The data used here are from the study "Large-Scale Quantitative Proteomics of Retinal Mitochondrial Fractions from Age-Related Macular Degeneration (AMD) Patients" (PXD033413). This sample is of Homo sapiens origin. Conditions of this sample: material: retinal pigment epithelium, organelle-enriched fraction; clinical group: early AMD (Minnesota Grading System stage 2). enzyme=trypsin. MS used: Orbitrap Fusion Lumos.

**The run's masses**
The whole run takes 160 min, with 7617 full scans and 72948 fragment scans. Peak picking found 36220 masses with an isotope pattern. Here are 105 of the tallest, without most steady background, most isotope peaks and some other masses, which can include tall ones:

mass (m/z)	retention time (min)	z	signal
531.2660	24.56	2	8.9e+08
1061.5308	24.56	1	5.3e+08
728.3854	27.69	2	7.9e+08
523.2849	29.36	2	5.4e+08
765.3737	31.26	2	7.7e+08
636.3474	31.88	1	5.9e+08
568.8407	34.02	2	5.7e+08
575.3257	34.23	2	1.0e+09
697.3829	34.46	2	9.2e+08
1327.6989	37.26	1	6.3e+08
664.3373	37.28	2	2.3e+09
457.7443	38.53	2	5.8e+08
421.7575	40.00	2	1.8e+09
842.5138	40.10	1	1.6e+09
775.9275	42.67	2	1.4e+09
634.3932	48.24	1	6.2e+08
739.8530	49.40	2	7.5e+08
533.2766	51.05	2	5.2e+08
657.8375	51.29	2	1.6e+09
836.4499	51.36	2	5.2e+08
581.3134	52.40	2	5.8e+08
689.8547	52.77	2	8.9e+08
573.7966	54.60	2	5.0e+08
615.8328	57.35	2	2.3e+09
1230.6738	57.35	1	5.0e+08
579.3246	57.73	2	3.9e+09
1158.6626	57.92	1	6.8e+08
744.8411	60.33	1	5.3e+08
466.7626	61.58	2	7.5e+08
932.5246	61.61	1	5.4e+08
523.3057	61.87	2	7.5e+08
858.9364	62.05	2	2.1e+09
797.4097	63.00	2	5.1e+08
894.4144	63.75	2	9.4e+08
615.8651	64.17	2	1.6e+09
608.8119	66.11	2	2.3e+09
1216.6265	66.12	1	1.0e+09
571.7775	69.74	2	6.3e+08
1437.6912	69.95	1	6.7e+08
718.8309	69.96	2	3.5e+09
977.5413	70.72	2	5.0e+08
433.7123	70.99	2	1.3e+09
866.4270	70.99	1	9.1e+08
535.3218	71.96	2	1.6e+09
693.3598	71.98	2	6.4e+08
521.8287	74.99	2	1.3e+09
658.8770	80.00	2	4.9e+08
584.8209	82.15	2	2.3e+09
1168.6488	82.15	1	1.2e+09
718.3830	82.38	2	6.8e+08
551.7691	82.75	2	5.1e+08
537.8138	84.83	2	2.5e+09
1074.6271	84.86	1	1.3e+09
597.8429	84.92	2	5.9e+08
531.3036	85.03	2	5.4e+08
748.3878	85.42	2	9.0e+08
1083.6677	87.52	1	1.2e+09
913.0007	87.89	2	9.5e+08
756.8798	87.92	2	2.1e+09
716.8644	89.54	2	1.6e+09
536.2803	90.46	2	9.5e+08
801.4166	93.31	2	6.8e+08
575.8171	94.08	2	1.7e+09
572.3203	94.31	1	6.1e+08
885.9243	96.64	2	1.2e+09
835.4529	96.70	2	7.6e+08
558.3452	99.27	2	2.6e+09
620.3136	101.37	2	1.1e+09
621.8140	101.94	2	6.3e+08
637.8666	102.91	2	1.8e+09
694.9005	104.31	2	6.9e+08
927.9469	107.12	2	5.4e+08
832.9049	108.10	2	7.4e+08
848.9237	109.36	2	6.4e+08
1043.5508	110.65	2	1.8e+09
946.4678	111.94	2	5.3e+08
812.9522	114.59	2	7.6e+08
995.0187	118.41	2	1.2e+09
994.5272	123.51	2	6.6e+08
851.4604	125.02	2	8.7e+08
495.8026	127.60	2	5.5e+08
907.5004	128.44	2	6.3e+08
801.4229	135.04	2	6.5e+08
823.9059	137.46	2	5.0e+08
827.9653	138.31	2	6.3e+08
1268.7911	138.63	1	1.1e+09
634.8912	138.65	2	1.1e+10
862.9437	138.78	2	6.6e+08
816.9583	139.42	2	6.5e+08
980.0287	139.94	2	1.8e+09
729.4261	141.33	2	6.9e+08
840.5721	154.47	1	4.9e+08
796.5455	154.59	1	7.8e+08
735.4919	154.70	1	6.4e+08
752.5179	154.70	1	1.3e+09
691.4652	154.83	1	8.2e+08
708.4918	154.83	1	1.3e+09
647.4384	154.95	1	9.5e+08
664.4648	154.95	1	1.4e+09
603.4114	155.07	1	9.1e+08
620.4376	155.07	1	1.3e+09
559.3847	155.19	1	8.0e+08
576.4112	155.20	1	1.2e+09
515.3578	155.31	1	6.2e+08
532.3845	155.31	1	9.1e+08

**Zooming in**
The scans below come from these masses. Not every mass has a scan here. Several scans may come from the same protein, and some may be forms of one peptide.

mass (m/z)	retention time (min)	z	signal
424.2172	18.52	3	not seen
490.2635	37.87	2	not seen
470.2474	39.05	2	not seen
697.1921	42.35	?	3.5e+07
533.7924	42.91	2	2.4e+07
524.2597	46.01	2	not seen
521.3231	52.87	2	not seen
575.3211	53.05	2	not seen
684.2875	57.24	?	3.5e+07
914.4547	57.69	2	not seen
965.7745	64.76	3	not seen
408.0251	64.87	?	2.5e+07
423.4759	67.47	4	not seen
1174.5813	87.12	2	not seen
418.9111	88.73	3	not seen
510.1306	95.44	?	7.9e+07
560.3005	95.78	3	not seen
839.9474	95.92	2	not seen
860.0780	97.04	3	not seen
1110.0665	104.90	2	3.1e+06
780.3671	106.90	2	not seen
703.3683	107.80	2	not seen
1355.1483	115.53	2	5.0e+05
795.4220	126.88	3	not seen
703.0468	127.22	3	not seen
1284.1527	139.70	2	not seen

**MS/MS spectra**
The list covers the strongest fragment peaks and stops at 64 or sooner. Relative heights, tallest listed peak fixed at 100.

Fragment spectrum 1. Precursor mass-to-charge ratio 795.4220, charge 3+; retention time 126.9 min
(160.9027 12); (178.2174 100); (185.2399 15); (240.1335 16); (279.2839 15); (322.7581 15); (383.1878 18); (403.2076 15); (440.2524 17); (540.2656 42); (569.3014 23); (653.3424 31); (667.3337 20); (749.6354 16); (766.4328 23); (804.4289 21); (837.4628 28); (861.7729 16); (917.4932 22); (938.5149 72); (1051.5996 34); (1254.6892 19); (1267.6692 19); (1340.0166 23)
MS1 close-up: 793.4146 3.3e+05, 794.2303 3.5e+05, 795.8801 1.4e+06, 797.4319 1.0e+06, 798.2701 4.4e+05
First choice: KQIGYDVLAEDTITALLHNNR, firm, 99%
Source protein: Inositol 1,4,5-trisphosphate-gated calcium channel ITPR1 (ITPR1, Q14643)
Annotated peaks:
b(2)-NH3	240.1335
y(3)	403.2076
y(4)	540.2656
y(5)	653.3424
b(12)^2+	667.3337
y(6)	766.4328
b(7)	804.4289
y(7)	837.4628
b(8)	917.4932
y(8)	938.5149
y(9)	1051.5996
y(11)	1267.6692

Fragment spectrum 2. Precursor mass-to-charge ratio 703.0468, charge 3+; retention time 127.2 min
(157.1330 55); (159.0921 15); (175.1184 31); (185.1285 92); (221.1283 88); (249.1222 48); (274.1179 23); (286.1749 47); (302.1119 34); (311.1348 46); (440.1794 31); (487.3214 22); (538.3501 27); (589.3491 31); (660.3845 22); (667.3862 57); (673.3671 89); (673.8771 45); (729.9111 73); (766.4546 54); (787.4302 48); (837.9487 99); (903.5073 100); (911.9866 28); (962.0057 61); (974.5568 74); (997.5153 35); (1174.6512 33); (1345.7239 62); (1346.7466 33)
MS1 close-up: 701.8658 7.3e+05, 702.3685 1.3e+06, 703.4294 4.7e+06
First choice: IATFTDIGNSLAHVEHLLR, firm, 99%
Source protein: Guanine nucleotide exchange factor DBS (MCF2L, O15068)
Annotated peaks:
a(2)	157.1330
y(1)	175.1184
b(2)	185.1285
int(TF-CO)	221.1283
int(TF)	249.1222
b(3)	286.1749
y(4)	538.3501
y(5)	667.3862
y(12)^2+	673.3671
y(13)^2+	729.9111
y(6)	766.4546
y(14)^2+	787.4302
y(15)^2+	837.9487
y(7)	903.5073
y(17)^2+	962.0057
y(8)	974.5568
y(18)^2+	997.5153
y(10)	1174.6512
y(12)	1345.7239

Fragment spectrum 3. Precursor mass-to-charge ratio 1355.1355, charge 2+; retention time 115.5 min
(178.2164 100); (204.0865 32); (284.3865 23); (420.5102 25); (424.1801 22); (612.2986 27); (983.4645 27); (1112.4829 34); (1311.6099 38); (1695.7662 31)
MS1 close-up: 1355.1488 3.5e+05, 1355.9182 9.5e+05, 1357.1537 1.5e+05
First choice: EQTTGLAAELQQQQAEYEDLMGQK, tentative, 60%
Source protein: GRIP1-associated protein 1 (GRIPAP1, Q4V328), if the peptide is right
Annotated peaks:
b(6)-H2O	612.2986
y(8)	983.4645
y(9)	1112.4829
y(11)	1311.6099
y(14)	1695.7662

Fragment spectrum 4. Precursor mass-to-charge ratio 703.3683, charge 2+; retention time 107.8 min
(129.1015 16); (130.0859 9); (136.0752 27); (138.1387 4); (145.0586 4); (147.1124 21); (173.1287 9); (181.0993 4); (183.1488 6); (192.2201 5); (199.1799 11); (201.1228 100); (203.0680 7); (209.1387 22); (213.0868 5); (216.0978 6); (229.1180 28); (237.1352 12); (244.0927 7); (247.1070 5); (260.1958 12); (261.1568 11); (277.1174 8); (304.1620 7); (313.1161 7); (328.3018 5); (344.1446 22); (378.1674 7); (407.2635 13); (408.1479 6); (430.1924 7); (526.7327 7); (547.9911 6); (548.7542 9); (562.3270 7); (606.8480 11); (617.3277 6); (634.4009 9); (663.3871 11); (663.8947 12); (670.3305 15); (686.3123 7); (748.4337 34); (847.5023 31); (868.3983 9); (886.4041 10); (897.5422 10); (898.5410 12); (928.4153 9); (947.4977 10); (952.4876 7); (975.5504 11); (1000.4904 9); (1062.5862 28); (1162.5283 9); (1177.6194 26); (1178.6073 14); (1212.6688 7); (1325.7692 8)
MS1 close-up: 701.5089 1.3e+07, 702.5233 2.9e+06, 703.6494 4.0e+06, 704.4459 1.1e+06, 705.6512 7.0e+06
First choice: DLDSQVNNLFLK, firm, 99%
Source protein: Inositol 1,4,5-trisphosphate-gated calcium channel ITPR1 (ITPR1, Q14643)
Annotated peaks:
y(1)-H2O	129.1015
y(1)-NH3	130.0859
y(1)	147.1124
a(2)	201.1228
int(DS)	203.0680
int(SQ)	216.0978
b(2)	229.1180
y(2)	260.1958
int(LF)	261.1568
b(3)	344.1446
y(3)	407.2635
int(DSQV)	430.1924
y(6)	748.4337
y(7)	847.5023
y(8)	975.5504
y(9)	1062.5862
y(10)	1177.6194

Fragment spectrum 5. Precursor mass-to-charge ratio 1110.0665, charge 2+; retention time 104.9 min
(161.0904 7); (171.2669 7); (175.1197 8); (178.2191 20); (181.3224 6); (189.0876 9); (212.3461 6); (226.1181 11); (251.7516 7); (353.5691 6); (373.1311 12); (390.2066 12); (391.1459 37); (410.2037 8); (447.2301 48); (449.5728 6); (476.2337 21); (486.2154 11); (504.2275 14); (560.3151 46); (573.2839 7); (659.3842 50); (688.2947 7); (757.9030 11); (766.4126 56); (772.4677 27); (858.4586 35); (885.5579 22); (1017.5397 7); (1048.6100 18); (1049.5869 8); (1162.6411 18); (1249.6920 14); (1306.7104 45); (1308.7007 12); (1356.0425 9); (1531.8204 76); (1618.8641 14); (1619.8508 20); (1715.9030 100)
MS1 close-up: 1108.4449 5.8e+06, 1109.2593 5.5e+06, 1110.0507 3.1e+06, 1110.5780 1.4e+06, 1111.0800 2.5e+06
First choice: TSSDLPSPQGSNYLIVLGSQR, firm, 99%
Source protein: Pyridoxal kinase (PDXK, O00764)
Annotated peaks:
a(2)	161.0904
y(1)	175.1197
b(2)	189.0876
int(PQ)	226.1181
b(4)-H2O	373.1311
y(3)	390.2066
b(4)	391.1459
int(PSPQ)	410.2037
y(4)	447.2301
a(5)	476.2337
b(5)-H2O	486.2154
b(5)	504.2275
y(5)	560.3151
y(6)	659.3842
y(14)-NH3^2+	757.9030
y(14)^2+	766.4126
y(7)	772.4677
y(16)^2+	858.4586
y(8)	885.5579
y(9)	1048.6100
y(10)	1162.6411
y(11)	1249.6920
y(12)	1306.7104
y(14)	1531.8204
y(15)	1618.8641
y(16)	1715.9030

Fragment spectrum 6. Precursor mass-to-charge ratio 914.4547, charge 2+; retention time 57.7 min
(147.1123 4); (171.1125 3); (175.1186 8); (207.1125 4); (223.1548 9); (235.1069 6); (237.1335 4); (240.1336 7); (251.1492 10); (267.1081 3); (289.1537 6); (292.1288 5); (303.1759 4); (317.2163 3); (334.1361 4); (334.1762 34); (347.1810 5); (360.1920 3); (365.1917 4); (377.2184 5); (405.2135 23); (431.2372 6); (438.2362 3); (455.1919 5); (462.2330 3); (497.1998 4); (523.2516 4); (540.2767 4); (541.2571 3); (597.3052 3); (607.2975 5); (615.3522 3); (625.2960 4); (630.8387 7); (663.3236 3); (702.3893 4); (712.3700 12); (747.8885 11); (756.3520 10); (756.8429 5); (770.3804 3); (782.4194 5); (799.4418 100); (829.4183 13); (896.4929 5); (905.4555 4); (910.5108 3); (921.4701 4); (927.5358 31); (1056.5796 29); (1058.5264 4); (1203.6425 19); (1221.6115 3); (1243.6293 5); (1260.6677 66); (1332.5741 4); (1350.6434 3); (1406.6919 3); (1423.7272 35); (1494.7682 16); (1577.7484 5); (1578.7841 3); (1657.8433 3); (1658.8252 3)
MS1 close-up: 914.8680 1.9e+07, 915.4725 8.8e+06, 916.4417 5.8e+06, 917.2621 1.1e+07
First choice: HLNLEYHSSMIADAVK, good, 90%
Source protein: Isocitrate dehydrogenase [NAD] subunit beta, mitochondrial (IDH3B, O43837)
Annotated peaks:
y(1)	147.1123
a(2)	223.1548
b(2)	251.1492
y(3)	317.2163
b(3)-H2O	347.1810
b(3)	365.1917
b(9)^2+	541.2571
b(11)^2+	663.3236
b(13)^2+	756.3520
b(6)	770.3804
precursor-H2O^2+	905.4555
y(9)	921.4701
y(10)	1058.5264
y(11)	1221.6115
y(12)	1350.6434
y(14)	1577.7484
Probable second peptide in the scan: GIYAYGFEKPSAIQQR/2 at m/z 914.47, with b(2) 171.1125, y(1) 175.1186, y(2) 303.1759, b(3) 334.1762, b(4) 405.2135, y(3) 431.2372, y(5) 615.3522, b(6) 625.2960, y(6) 702.3893, y(7) 799.4418, y(8) 927.5358, y(9) 1056.5796, y(10) 1203.6425, y(11) 1260.6677, y(12) 1423.7272, y(13) 1494.7682

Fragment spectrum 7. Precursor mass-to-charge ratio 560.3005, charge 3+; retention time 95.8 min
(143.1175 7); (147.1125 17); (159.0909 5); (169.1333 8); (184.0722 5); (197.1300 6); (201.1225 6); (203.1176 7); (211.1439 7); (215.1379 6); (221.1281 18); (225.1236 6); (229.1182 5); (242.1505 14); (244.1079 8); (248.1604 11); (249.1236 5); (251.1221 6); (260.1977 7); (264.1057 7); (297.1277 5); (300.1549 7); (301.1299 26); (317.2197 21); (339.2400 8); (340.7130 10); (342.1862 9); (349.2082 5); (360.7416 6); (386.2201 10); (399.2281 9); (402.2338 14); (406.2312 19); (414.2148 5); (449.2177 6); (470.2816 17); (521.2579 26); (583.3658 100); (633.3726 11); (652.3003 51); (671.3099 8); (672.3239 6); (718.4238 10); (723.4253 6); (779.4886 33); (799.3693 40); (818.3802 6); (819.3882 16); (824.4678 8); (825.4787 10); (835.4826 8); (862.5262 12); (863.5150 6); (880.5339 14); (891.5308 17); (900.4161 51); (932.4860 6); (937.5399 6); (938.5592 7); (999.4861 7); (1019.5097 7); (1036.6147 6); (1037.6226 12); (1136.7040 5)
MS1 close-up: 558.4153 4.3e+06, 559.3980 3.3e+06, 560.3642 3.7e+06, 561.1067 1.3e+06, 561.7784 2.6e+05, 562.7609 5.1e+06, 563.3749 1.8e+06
First choice: KPIMLPVTFMDGTTK, firm, 99%
Source protein: Unconventional myosin-VIIa (MYO7A, Q13402)
Annotated peaks:
y(1)	147.1125
int(PV-CO)	169.1333
int(PV)	197.1300
int(VT)	201.1225
int(PI)	211.1439
int(TF-CO)	221.1281
y(2)	248.1604
int(TF)	249.1236
b(3)	339.2400
b(6)^2+	340.7130
int(PIM)	342.1862
y(3)	349.2082
y(4)	406.2312
b(4)	470.2816
y(5)	521.2579
b(5)	583.3658
y(6)	652.3003
b(7)	779.4886
y(7)	799.3693
b(8)-H2O	862.5262
b(8)-NH3	863.5150
b(8)	880.5339
y(8)	900.4161
y(9)	999.4861

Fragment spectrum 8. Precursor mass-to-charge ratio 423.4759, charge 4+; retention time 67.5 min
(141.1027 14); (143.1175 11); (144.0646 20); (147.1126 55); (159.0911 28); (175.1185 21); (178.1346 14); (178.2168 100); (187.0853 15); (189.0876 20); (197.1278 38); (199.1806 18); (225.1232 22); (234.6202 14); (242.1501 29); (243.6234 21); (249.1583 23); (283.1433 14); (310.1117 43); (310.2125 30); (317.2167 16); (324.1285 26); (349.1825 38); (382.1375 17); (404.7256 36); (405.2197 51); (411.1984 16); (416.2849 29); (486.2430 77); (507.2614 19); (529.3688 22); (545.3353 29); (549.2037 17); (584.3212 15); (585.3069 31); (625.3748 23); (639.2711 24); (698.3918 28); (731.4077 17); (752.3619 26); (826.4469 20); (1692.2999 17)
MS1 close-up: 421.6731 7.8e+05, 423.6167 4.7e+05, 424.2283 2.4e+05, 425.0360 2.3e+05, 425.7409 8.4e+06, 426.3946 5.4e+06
First choice: DTLHGDIIQLVHSSR, firm, 99%
Source protein: Unconventional myosin-VIIa (MYO7A, Q13402)
Annotated peaks:
y(1)	175.1185
a(2)	189.0876
y(4)-H2O^2+	234.6202
y(4)^2+	243.6234
int(HGD)	310.1117
y(3)	349.1825
y(7)-H2O^2+	404.7256
y(7)-NH3^2+	405.2197
int(VHSS)	411.1984
y(4)	486.2430
y(10)^2+	584.3212
y(5)	585.3069
b(6)	639.2711
y(6)	698.3918
b(7)	752.3619
y(7)	826.4469

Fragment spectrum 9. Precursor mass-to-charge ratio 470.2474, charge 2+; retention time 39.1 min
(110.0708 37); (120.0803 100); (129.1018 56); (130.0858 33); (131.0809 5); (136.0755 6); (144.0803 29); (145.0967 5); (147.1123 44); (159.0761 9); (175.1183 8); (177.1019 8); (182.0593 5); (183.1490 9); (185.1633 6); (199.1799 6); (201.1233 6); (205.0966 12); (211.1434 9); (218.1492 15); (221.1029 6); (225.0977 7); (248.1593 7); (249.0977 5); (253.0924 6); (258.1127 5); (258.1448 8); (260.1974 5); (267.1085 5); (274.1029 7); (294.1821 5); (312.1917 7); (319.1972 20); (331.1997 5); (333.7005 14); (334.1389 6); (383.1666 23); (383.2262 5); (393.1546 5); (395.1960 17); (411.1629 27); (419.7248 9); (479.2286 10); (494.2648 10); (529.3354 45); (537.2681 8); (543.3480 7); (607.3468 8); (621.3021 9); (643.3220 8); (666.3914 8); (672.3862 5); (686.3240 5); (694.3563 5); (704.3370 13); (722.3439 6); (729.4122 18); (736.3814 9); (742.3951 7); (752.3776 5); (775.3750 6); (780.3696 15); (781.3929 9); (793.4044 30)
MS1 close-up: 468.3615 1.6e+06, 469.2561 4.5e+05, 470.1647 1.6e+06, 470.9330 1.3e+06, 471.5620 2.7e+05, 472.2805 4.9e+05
First choice: TGDHPITAK, firm, 99%
Source protein: Sodium/potassium-transporting ATPase subunit alpha-1 (ATP1A1, P05023) (or a close relative)
Annotated peaks:
Imm-H	110.0708
y(1)-H2O	129.1018
y(1)-NH3	130.0858
a(2)	131.0809
y(1)	147.1123
b(2)	159.0761
y(2)-NH3	201.1233
y(2)	218.1492
b(3)	274.1029
int(PIT-H2O)	294.1821
int(PIT)	312.1917
y(3)	319.1972
y(6)^2+	333.7005
a(4)	383.1666
int(PITA)	383.2262
b(4)-H2O	393.1546
b(4)	411.1629
y(8)^2+	419.7248
y(5)	529.3354
b(6)	621.3021
y(6)	666.3914
b(7)-H2O	704.3370
b(7)	722.3439
b(8)-H2O	775.3750

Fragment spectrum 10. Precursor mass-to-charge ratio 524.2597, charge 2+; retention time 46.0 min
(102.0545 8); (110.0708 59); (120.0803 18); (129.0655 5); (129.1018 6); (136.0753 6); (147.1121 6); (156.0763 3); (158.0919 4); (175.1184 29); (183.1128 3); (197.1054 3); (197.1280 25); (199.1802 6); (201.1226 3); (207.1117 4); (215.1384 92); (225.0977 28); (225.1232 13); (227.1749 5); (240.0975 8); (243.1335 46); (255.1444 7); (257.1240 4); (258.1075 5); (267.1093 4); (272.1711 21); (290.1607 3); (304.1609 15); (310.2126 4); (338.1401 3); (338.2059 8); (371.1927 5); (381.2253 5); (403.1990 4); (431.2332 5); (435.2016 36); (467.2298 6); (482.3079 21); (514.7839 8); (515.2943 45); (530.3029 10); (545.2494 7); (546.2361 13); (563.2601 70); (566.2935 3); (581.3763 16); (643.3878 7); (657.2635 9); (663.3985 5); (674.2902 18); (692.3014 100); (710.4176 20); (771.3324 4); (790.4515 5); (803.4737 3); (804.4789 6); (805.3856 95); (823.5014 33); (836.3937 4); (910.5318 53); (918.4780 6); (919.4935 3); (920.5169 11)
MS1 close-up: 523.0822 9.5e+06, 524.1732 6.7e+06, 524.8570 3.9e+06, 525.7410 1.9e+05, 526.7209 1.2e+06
First choice: ELLEQMER, firm, 99%
Source protein: Unconventional myosin-VIIa (MYO7A, Q13402)
Annotated peaks:
a(1)	102.0545
y(1)-NH3	158.0919
y(1)	175.1184
int(LL-CO)	199.1802
a(2)	215.1384
b(2)-H2O	225.1232
int(LL)	227.1749
int(EQ-H2O)	240.0975
b(2)	243.1335
int(EQ)	258.1075
y(2)	304.1609
y(5)-NH3^2+	338.1401
b(3)-H2O	338.2059
int(LEQ)	371.1927
y(6)^2+	403.1990
y(3)	435.2016
y(4)-H2O	545.2494
y(4)-NH3	546.2361
y(4)	563.2601
y(5)-H2O	674.2902
y(5)	692.3014
y(6)	805.3856
y(7)	918.4780

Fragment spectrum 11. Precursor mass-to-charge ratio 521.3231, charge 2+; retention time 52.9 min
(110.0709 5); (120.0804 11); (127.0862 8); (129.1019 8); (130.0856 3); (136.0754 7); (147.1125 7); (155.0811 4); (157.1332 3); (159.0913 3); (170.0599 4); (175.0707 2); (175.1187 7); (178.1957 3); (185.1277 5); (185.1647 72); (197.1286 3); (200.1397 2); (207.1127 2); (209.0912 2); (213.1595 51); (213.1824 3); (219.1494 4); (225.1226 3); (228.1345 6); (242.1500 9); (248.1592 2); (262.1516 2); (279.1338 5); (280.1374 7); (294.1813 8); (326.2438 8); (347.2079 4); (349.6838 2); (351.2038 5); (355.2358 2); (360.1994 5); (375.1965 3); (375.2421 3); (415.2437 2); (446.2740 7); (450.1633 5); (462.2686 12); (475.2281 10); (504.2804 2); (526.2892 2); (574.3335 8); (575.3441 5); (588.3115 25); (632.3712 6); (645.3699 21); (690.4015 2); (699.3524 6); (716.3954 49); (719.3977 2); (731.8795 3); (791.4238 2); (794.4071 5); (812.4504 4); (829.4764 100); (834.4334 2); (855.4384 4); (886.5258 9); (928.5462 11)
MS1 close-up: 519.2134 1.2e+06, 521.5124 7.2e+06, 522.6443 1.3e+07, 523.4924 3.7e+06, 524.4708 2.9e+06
First choice: IVLAAQAISR, firm, 99%
Source protein: Translation initiation factor eIF2B subunit delta (EIF2B4, Q9UI10)
Annotated peaks:
int(LA-CO)	157.1332
y(1)	175.1187
int(LA)	185.1277
a(2)	185.1647
b(2)	213.1595
y(2)	262.1516
b(3)	326.2438
int(VLAA)	355.2358
y(3)	375.2421
y(8)^2+	415.2437
y(4)	446.2740
y(5)	574.3335
y(6)	645.3699
y(7)	716.3954
y(8)-NH3	812.4504
y(8)	829.4764
y(9)	928.5462

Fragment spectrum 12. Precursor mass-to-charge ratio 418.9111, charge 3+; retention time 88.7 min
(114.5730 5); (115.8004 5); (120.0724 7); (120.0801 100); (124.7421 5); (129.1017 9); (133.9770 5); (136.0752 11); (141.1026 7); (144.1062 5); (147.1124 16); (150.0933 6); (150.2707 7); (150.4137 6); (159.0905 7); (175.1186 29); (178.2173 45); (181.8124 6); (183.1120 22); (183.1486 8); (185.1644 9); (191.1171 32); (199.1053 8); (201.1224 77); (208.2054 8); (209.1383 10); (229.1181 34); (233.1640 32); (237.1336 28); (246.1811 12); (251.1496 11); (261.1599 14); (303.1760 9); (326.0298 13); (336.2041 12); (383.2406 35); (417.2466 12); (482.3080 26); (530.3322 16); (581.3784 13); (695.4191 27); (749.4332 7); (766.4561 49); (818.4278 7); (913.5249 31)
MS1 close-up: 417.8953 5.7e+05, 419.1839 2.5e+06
First choice: LDLFANVVHVK, firm, 99%
Source protein: Isocitrate dehydrogenase [NAD] subunit beta, mitochondrial (IDH3B, O43837)
Annotated peaks:
Imm-F	120.0801
y(1)-H2O	129.1017
y(1)	147.1124
a(2)	201.1224
int(VH-CO)	209.1383
b(2)	229.1181
int(LF-CO)	233.1640
int(VH)	237.1336
y(2)	246.1811
int(LF)	261.1599
int(VVH)	336.2041
y(3)	383.2406
y(4)	482.3080
y(5)	581.3784
y(6)	695.4191
y(7)-NH3	749.4332
y(7)	766.4561
y(8)	913.5249

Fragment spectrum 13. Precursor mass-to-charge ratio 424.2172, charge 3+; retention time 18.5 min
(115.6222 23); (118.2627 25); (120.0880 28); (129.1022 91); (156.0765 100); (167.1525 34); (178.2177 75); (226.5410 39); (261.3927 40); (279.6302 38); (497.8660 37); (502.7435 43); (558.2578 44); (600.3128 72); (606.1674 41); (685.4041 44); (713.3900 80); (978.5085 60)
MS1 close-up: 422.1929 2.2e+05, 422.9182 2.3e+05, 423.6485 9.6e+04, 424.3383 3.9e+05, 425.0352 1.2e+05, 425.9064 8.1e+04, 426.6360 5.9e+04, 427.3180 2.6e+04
First choice: RPSSTALHQHH, fair, 80%
Source protein: LIM domain-containing protein 1 (LIMD1, Q9UGP4), if the peptide is right
Annotated peaks:
y(1)	156.0765
y(4)^2+	279.6302
y(4)	558.2578
b(6)	600.3128
b(7)	713.3900
b(9)	978.5085

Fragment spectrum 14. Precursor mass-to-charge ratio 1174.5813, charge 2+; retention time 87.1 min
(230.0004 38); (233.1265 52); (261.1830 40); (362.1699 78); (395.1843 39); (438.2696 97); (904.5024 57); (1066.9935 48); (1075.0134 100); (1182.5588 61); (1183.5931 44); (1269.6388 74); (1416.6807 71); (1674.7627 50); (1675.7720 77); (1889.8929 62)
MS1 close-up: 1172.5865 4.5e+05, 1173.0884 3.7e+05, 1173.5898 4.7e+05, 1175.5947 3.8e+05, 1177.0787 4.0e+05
First choice: AKPYTLEEFSYDYFRPPPK, good, 90%
Source protein: Unconventional myosin-VIIa (MYO7A, Q13402)
Annotated peaks:
int(PYT)	362.1699
y(4)	438.2696
y(7)	904.5024
y(17)^2+	1075.0134
y(10)	1269.6388
y(11)	1416.6807
y(13)	1674.7627
y(13) 13C	1675.7720

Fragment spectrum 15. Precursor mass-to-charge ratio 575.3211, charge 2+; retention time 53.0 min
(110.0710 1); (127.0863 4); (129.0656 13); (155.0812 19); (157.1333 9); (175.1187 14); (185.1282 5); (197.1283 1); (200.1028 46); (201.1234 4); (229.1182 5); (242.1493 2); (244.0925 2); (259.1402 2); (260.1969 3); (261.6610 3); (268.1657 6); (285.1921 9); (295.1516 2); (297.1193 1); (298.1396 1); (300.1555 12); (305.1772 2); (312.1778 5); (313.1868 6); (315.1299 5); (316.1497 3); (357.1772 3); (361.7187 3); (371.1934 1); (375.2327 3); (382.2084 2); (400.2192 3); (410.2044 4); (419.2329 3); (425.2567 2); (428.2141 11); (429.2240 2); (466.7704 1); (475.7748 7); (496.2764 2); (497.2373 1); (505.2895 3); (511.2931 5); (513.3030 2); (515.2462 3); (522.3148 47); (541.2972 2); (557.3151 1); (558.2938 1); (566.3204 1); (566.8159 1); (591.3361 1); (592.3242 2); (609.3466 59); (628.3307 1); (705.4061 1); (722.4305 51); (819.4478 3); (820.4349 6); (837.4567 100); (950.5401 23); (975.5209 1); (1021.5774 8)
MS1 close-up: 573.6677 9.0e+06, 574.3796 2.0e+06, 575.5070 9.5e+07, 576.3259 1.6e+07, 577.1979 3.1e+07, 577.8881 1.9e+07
First choice: GAALDLSPLHR, firm, 99%
Source protein: Receptor for retinol uptake STRA6 (STRA6, Q9BX79)
Annotated peaks:
Imm-H	110.0710
b(2)	129.0656
int(AL-CO)	157.1333
y(1)	175.1187
int(AL)	185.1282
b(3)	200.1028
int(LS)	201.1234
int(LD)	229.1182
a(4)	285.1921
y(2)-NH3	295.1516
int(DLS-H2O)	298.1396
int(ALD)	300.1555
y(5)^2+	305.1772
y(2)	312.1778
b(4)	313.1868
int(DLS)	316.1497
y(6)^2+	361.7187
int(AALD)	371.1934
a(5)	400.2192
b(5)-H2O	410.2044
y(7)^2+	419.2329
y(3)	425.2567
b(5)	428.2141
y(8)-H2O^2+	466.7704
y(8)^2+	475.7748
y(4)-NH3	505.2895
y(9)^2+	511.2931
a(6)	513.3030
y(4)	522.3148
b(6)	541.2972
precursor-H2O^2+	566.3204
y(5)-H2O	591.3361
y(5)-NH3	592.3242
y(5)	609.3466
b(7)	628.3307
y(6)-NH3	705.4061
y(6)	722.4305
y(7)-H2O	819.4478
y(7)-NH3	820.4349
y(7)	837.4567
y(8)	950.5401
b(10)	975.5209
y(9)	1021.5774

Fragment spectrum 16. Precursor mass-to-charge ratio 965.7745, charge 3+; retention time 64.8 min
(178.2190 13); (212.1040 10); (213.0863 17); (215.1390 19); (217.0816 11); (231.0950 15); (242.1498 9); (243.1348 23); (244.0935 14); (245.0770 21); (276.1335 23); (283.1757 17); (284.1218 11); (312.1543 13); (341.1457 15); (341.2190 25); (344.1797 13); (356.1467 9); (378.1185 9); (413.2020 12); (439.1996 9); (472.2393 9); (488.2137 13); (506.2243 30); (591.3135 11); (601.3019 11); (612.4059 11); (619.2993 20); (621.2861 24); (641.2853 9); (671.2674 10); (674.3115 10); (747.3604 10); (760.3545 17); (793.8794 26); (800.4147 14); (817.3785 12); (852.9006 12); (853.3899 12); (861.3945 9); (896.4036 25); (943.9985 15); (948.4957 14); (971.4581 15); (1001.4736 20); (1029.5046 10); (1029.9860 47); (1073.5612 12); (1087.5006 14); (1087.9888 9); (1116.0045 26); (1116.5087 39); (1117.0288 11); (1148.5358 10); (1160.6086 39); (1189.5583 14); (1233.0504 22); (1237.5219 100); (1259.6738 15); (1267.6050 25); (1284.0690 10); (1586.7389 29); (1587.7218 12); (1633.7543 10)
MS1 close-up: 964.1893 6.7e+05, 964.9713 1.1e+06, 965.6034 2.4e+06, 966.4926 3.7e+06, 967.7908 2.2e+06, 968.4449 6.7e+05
First choice: ESLTSFGN[Deamidated]GPLSAGGPGKPGGGGGGSGSSSMSR, good, 90%
Source protein: Inositol 1,4,5-trisphosphate-gated calcium channel ITPR1 (ITPR1, Q14643)
Annotated peaks:
int(GGP)	212.1040
b(2)	217.0816
int(PGK)	283.1757
b(3)-H2O	312.1543
b(4)-H2O	413.2020
y(16)-H2O^2+	674.3115
y(18)^2+	760.3545
y(20)^2+	817.3785
y(21)^2+	852.9006
y(22)^2+	896.4036
y(24)^2+	1001.4736
y(25)^2+	1029.9860
y(26)^2+	1087.5006
y(27)^2+	1116.0045
y(27)^2+ 13C	1116.5087
y(28)^2+	1189.5583
y(29)^2+	1233.0504
y(15)	1237.5219
y(20)	1633.7543

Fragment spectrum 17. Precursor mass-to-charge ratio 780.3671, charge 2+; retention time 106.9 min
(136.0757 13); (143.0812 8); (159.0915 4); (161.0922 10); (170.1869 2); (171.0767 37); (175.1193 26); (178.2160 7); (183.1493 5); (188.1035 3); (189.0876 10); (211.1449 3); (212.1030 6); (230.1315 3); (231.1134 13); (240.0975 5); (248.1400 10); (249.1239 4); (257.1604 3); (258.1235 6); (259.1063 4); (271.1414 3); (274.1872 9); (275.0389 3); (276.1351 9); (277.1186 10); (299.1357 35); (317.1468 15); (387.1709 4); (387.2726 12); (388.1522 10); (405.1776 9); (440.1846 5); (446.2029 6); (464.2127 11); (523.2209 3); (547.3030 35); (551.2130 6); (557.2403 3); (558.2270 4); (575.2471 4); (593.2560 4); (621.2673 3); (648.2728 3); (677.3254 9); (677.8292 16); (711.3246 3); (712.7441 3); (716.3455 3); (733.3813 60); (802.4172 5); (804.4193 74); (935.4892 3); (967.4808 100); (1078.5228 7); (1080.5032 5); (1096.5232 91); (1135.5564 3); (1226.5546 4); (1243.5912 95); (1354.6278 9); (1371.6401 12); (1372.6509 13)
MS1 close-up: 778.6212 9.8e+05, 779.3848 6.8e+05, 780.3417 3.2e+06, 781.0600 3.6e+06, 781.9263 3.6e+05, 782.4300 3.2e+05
First choice: STQFEYAWC[Carbamidomethyl]LVR, firm, 99%
Source protein: Mitochondrial fission 1 protein (FIS1, Q9Y3D6)
Annotated peaks:
Imm-Y	136.0757
Imm-W	159.0915
a(2)	161.0922
b(2)-H2O	171.0767
y(1)	175.1193
b(2)	189.0876
int(QF-CO)	248.1400
int(FE-CO)	249.1239
y(2)-NH3	257.1604
int(AW)	258.1235
int(FE-H2O)	259.1063
y(2)	274.1872
int(QF)	276.1351
int(FE)	277.1186
b(3)-H2O	299.1357
b(3)	317.1468
y(3)	387.2726
int(QFE)	405.1776
int(FEY)	440.1846
b(4)-H2O	446.2029
b(4)	464.2127
y(4)	547.3030
b(5)-H2O	575.2471
b(5)	593.2560
y(10)-H2O^2+	677.3254
y(5)-NH3	716.3455
y(5)	733.3813
y(6)	804.4193
y(7)	967.4808
y(8)-H2O	1078.5228
y(8)	1096.5232
y(9)-NH3	1226.5546
y(9)	1243.5912
y(10)-NH3	1354.6278
y(10)	1371.6401
y(10) 13C	1372.6509

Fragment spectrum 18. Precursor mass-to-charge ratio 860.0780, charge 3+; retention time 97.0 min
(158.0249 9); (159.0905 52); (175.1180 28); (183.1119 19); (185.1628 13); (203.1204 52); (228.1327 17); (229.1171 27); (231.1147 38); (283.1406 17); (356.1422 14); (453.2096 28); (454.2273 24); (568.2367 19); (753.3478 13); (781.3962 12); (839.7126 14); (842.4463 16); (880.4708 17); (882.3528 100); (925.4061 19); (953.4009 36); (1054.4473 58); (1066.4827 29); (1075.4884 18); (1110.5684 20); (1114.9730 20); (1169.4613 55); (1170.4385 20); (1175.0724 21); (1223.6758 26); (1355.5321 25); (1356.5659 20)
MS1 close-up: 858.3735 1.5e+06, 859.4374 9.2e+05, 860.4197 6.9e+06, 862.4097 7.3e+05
First choice: unassigned

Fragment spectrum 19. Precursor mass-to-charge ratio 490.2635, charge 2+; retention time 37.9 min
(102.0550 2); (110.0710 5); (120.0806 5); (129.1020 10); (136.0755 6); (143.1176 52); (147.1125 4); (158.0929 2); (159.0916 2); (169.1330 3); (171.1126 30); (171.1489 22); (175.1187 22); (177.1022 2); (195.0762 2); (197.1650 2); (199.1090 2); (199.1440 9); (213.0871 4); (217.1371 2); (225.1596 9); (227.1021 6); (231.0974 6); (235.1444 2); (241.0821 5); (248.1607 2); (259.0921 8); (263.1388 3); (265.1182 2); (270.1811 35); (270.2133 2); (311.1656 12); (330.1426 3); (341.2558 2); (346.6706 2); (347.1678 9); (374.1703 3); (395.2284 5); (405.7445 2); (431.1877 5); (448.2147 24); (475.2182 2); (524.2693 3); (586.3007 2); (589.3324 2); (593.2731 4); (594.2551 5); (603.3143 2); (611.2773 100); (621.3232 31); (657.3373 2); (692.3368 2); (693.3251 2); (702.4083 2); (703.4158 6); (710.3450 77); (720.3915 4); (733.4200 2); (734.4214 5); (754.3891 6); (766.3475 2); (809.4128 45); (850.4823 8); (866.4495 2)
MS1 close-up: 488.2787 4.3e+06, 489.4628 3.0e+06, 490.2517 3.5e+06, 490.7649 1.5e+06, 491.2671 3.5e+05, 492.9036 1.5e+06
First choice: GIVVYTGDR, firm, 99%
Source protein: Sodium/potassium-transporting ATPase subunit alpha-1 (ATP1A1, P05023)
Annotated peaks:
Imm-Y	136.0755
a(2)	143.1176
y(1)-NH3	158.0929
b(2)	171.1126
int(VV-CO)	171.1489
y(1)	175.1187
int(VV)	199.1440
int(VY-CO)	235.1444
int(VY)	263.1388
int(YT)	265.1182
b(3)	270.1811
y(3)-NH3	330.1426
y(6)-H2O^2+	346.6706
y(3)	347.1678
y(4)-NH3	431.1877
y(4)	448.2147
y(5)-H2O	593.2731
y(5)-NH3	594.2551
y(5)	611.2773
y(6)-H2O	692.3368
y(6)-NH3	693.3251
y(6)	710.3450
y(7)	809.4128

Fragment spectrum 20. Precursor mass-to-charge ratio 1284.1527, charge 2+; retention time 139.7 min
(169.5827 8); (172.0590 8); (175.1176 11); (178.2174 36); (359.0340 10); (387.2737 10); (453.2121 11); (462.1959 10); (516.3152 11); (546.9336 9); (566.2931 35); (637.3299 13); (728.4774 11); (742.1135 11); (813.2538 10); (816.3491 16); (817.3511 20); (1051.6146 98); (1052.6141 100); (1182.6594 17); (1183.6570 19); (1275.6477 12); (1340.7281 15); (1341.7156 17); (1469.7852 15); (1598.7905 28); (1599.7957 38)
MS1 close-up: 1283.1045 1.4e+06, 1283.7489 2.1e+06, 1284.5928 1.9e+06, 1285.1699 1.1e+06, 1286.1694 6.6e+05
First choice: QLNNLADSIEEGTMPPELVEVIR, good, 90%
Source protein: Guanine nucleotide-binding protein G(t) subunit alpha-2 (GNAT2, P19087)
Annotated peaks:
y(1)	175.1176
y(3)	387.2737
b(4)-NH3	453.2121
y(4)	516.3152
b(5)-NH3	566.2931
b(6)-NH3	637.3299
y(6)	728.4774
y(9)	1051.6146
y(9) 13C	1052.6141
y(10)	1182.6594
y(10) 13C	1183.6570
precursor-NH3^2+	1275.6477
y(12)	1340.7281
y(13)	1469.7852
y(14)	1598.7905
y(14) 13C	1599.7957

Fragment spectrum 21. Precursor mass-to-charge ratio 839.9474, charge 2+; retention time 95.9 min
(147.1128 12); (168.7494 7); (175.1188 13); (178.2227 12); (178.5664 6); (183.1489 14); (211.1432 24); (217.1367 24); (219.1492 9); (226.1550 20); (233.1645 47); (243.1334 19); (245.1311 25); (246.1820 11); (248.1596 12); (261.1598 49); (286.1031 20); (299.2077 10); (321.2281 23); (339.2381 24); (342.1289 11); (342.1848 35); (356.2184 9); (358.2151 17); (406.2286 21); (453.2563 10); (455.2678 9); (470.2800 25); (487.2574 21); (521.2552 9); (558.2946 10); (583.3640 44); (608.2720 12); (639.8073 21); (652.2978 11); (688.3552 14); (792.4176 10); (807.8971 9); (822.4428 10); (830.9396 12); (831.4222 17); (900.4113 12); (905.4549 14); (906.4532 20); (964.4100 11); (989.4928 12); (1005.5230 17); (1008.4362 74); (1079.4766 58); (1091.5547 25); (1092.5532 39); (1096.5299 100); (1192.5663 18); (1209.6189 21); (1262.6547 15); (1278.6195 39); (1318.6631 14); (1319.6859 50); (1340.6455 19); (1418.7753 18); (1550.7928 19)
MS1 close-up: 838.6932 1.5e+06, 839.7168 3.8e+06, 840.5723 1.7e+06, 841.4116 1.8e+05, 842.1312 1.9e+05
The same neutral mass as scan 7, in a different charge state and at about the same time. Recurring here: scan 7's b(4), b(5), y(1), y(2), y(4), y(5), y(6) and y(8).
First choice: KPIMLPVTFMDGTTK, firm, 99%
Source protein: Unconventional myosin-VIIa (MYO7A, Q13402)
Annotated peaks:
y(1)	147.1128
b(2)	226.1550
y(2)	248.1596
b(3)-H2O	321.2281
b(3)	339.2381
int(PIM)	342.1848
int(IML)	358.2151
y(4)	406.2286
b(4)-NH3	453.2563
int(PIML)	455.2678
b(4)	470.2800
y(5)	521.2552
b(5)	583.3640
y(6)	652.2978
precursor-H2O^2+	830.9396
y(8)	900.4113
y(10)	1096.5299
y(11)	1209.6189
y(12)	1340.6455
y(14)	1550.7928

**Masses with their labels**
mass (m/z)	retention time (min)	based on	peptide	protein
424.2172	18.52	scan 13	RPSSTALHQHH (uncertain)	LIMD1, if the peptide is right
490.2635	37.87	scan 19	GIVVYTGDR	ATP1A1
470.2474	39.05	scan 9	TGDHPITAK	ATP1A1 (or a close relative)
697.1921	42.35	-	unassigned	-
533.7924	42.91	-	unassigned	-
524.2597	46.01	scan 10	ELLEQMER	MYO7A
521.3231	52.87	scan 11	IVLAAQAISR	EIF2B4
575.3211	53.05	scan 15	GAALDLSPLHR	STRA6
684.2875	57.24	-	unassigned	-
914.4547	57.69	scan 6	HLNLEYHSSMIADAVK	IDH3B
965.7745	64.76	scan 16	ESLTSFGN[Deamidated]GPLSAGGPGKPGGGGGGSGSSSMSR	ITPR1
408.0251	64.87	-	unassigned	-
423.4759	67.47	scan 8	DTLHGDIIQLVHSSR	MYO7A
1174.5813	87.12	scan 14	AKPYTLEEFSYDYFRPPPK	MYO7A
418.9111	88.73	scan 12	LDLFANVVHVK	IDH3B
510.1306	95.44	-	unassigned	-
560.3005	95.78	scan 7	KPIMLPVTFMDGTTK	MYO7A
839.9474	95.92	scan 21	KPIMLPVTFMDGTTK	MYO7A
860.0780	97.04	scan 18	unassigned	-
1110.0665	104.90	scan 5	TSSDLPSPQGSNYLIVLGSQR	PDXK
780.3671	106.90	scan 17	STQFEYAWC[Carbamidomethyl]LVR	FIS1
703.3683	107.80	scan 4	DLDSQVNNLFLK	ITPR1
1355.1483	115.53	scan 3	EQTTGLAAELQQQQAEYEDLMGQK (uncertain)	GRIPAP1, if the peptide is right
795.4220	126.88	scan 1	KQIGYDVLAEDTITALLHNNR	ITPR1
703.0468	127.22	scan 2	IATFTDIGNSLAHVEHLLR	MCF2L
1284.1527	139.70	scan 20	QLNNLADSIEEGTMPPELVEVIR	GNAT2

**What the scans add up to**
- Scans 1, 4 and 16: 3 peptides of Inositol 1,4,5-trisphosphate-gated calcium channel ITPR1 (ITPR1, Q14643). These scans cover residues 583-603, 1563-1574 and 1763-1795 of its 2758 residues.
- Scans 6 and 12: 2 peptides of Isocitrate dehydrogenase [NAD] subunit beta, mitochondrial (IDH3B, O43837). These scans cover residues 136-146 and 335-350 of its 385 residues.
- Scans 7, 8, 10, 14 and 21: 4 peptides of Unconventional myosin-VIIa (MYO7A, Q13402). These scans cover residues 571-585, 924-931, 1256-1270 and 1709-1727 of its 2215 residues.
- Scans 9 and 19: 2 peptides of Sodium/potassium-transporting ATPase subunit alpha-1 (ATP1A1, P05023). These scans cover residues 256-264 and 617-625 of its 1023 residues. 1 of the peptides could also come from a close relative.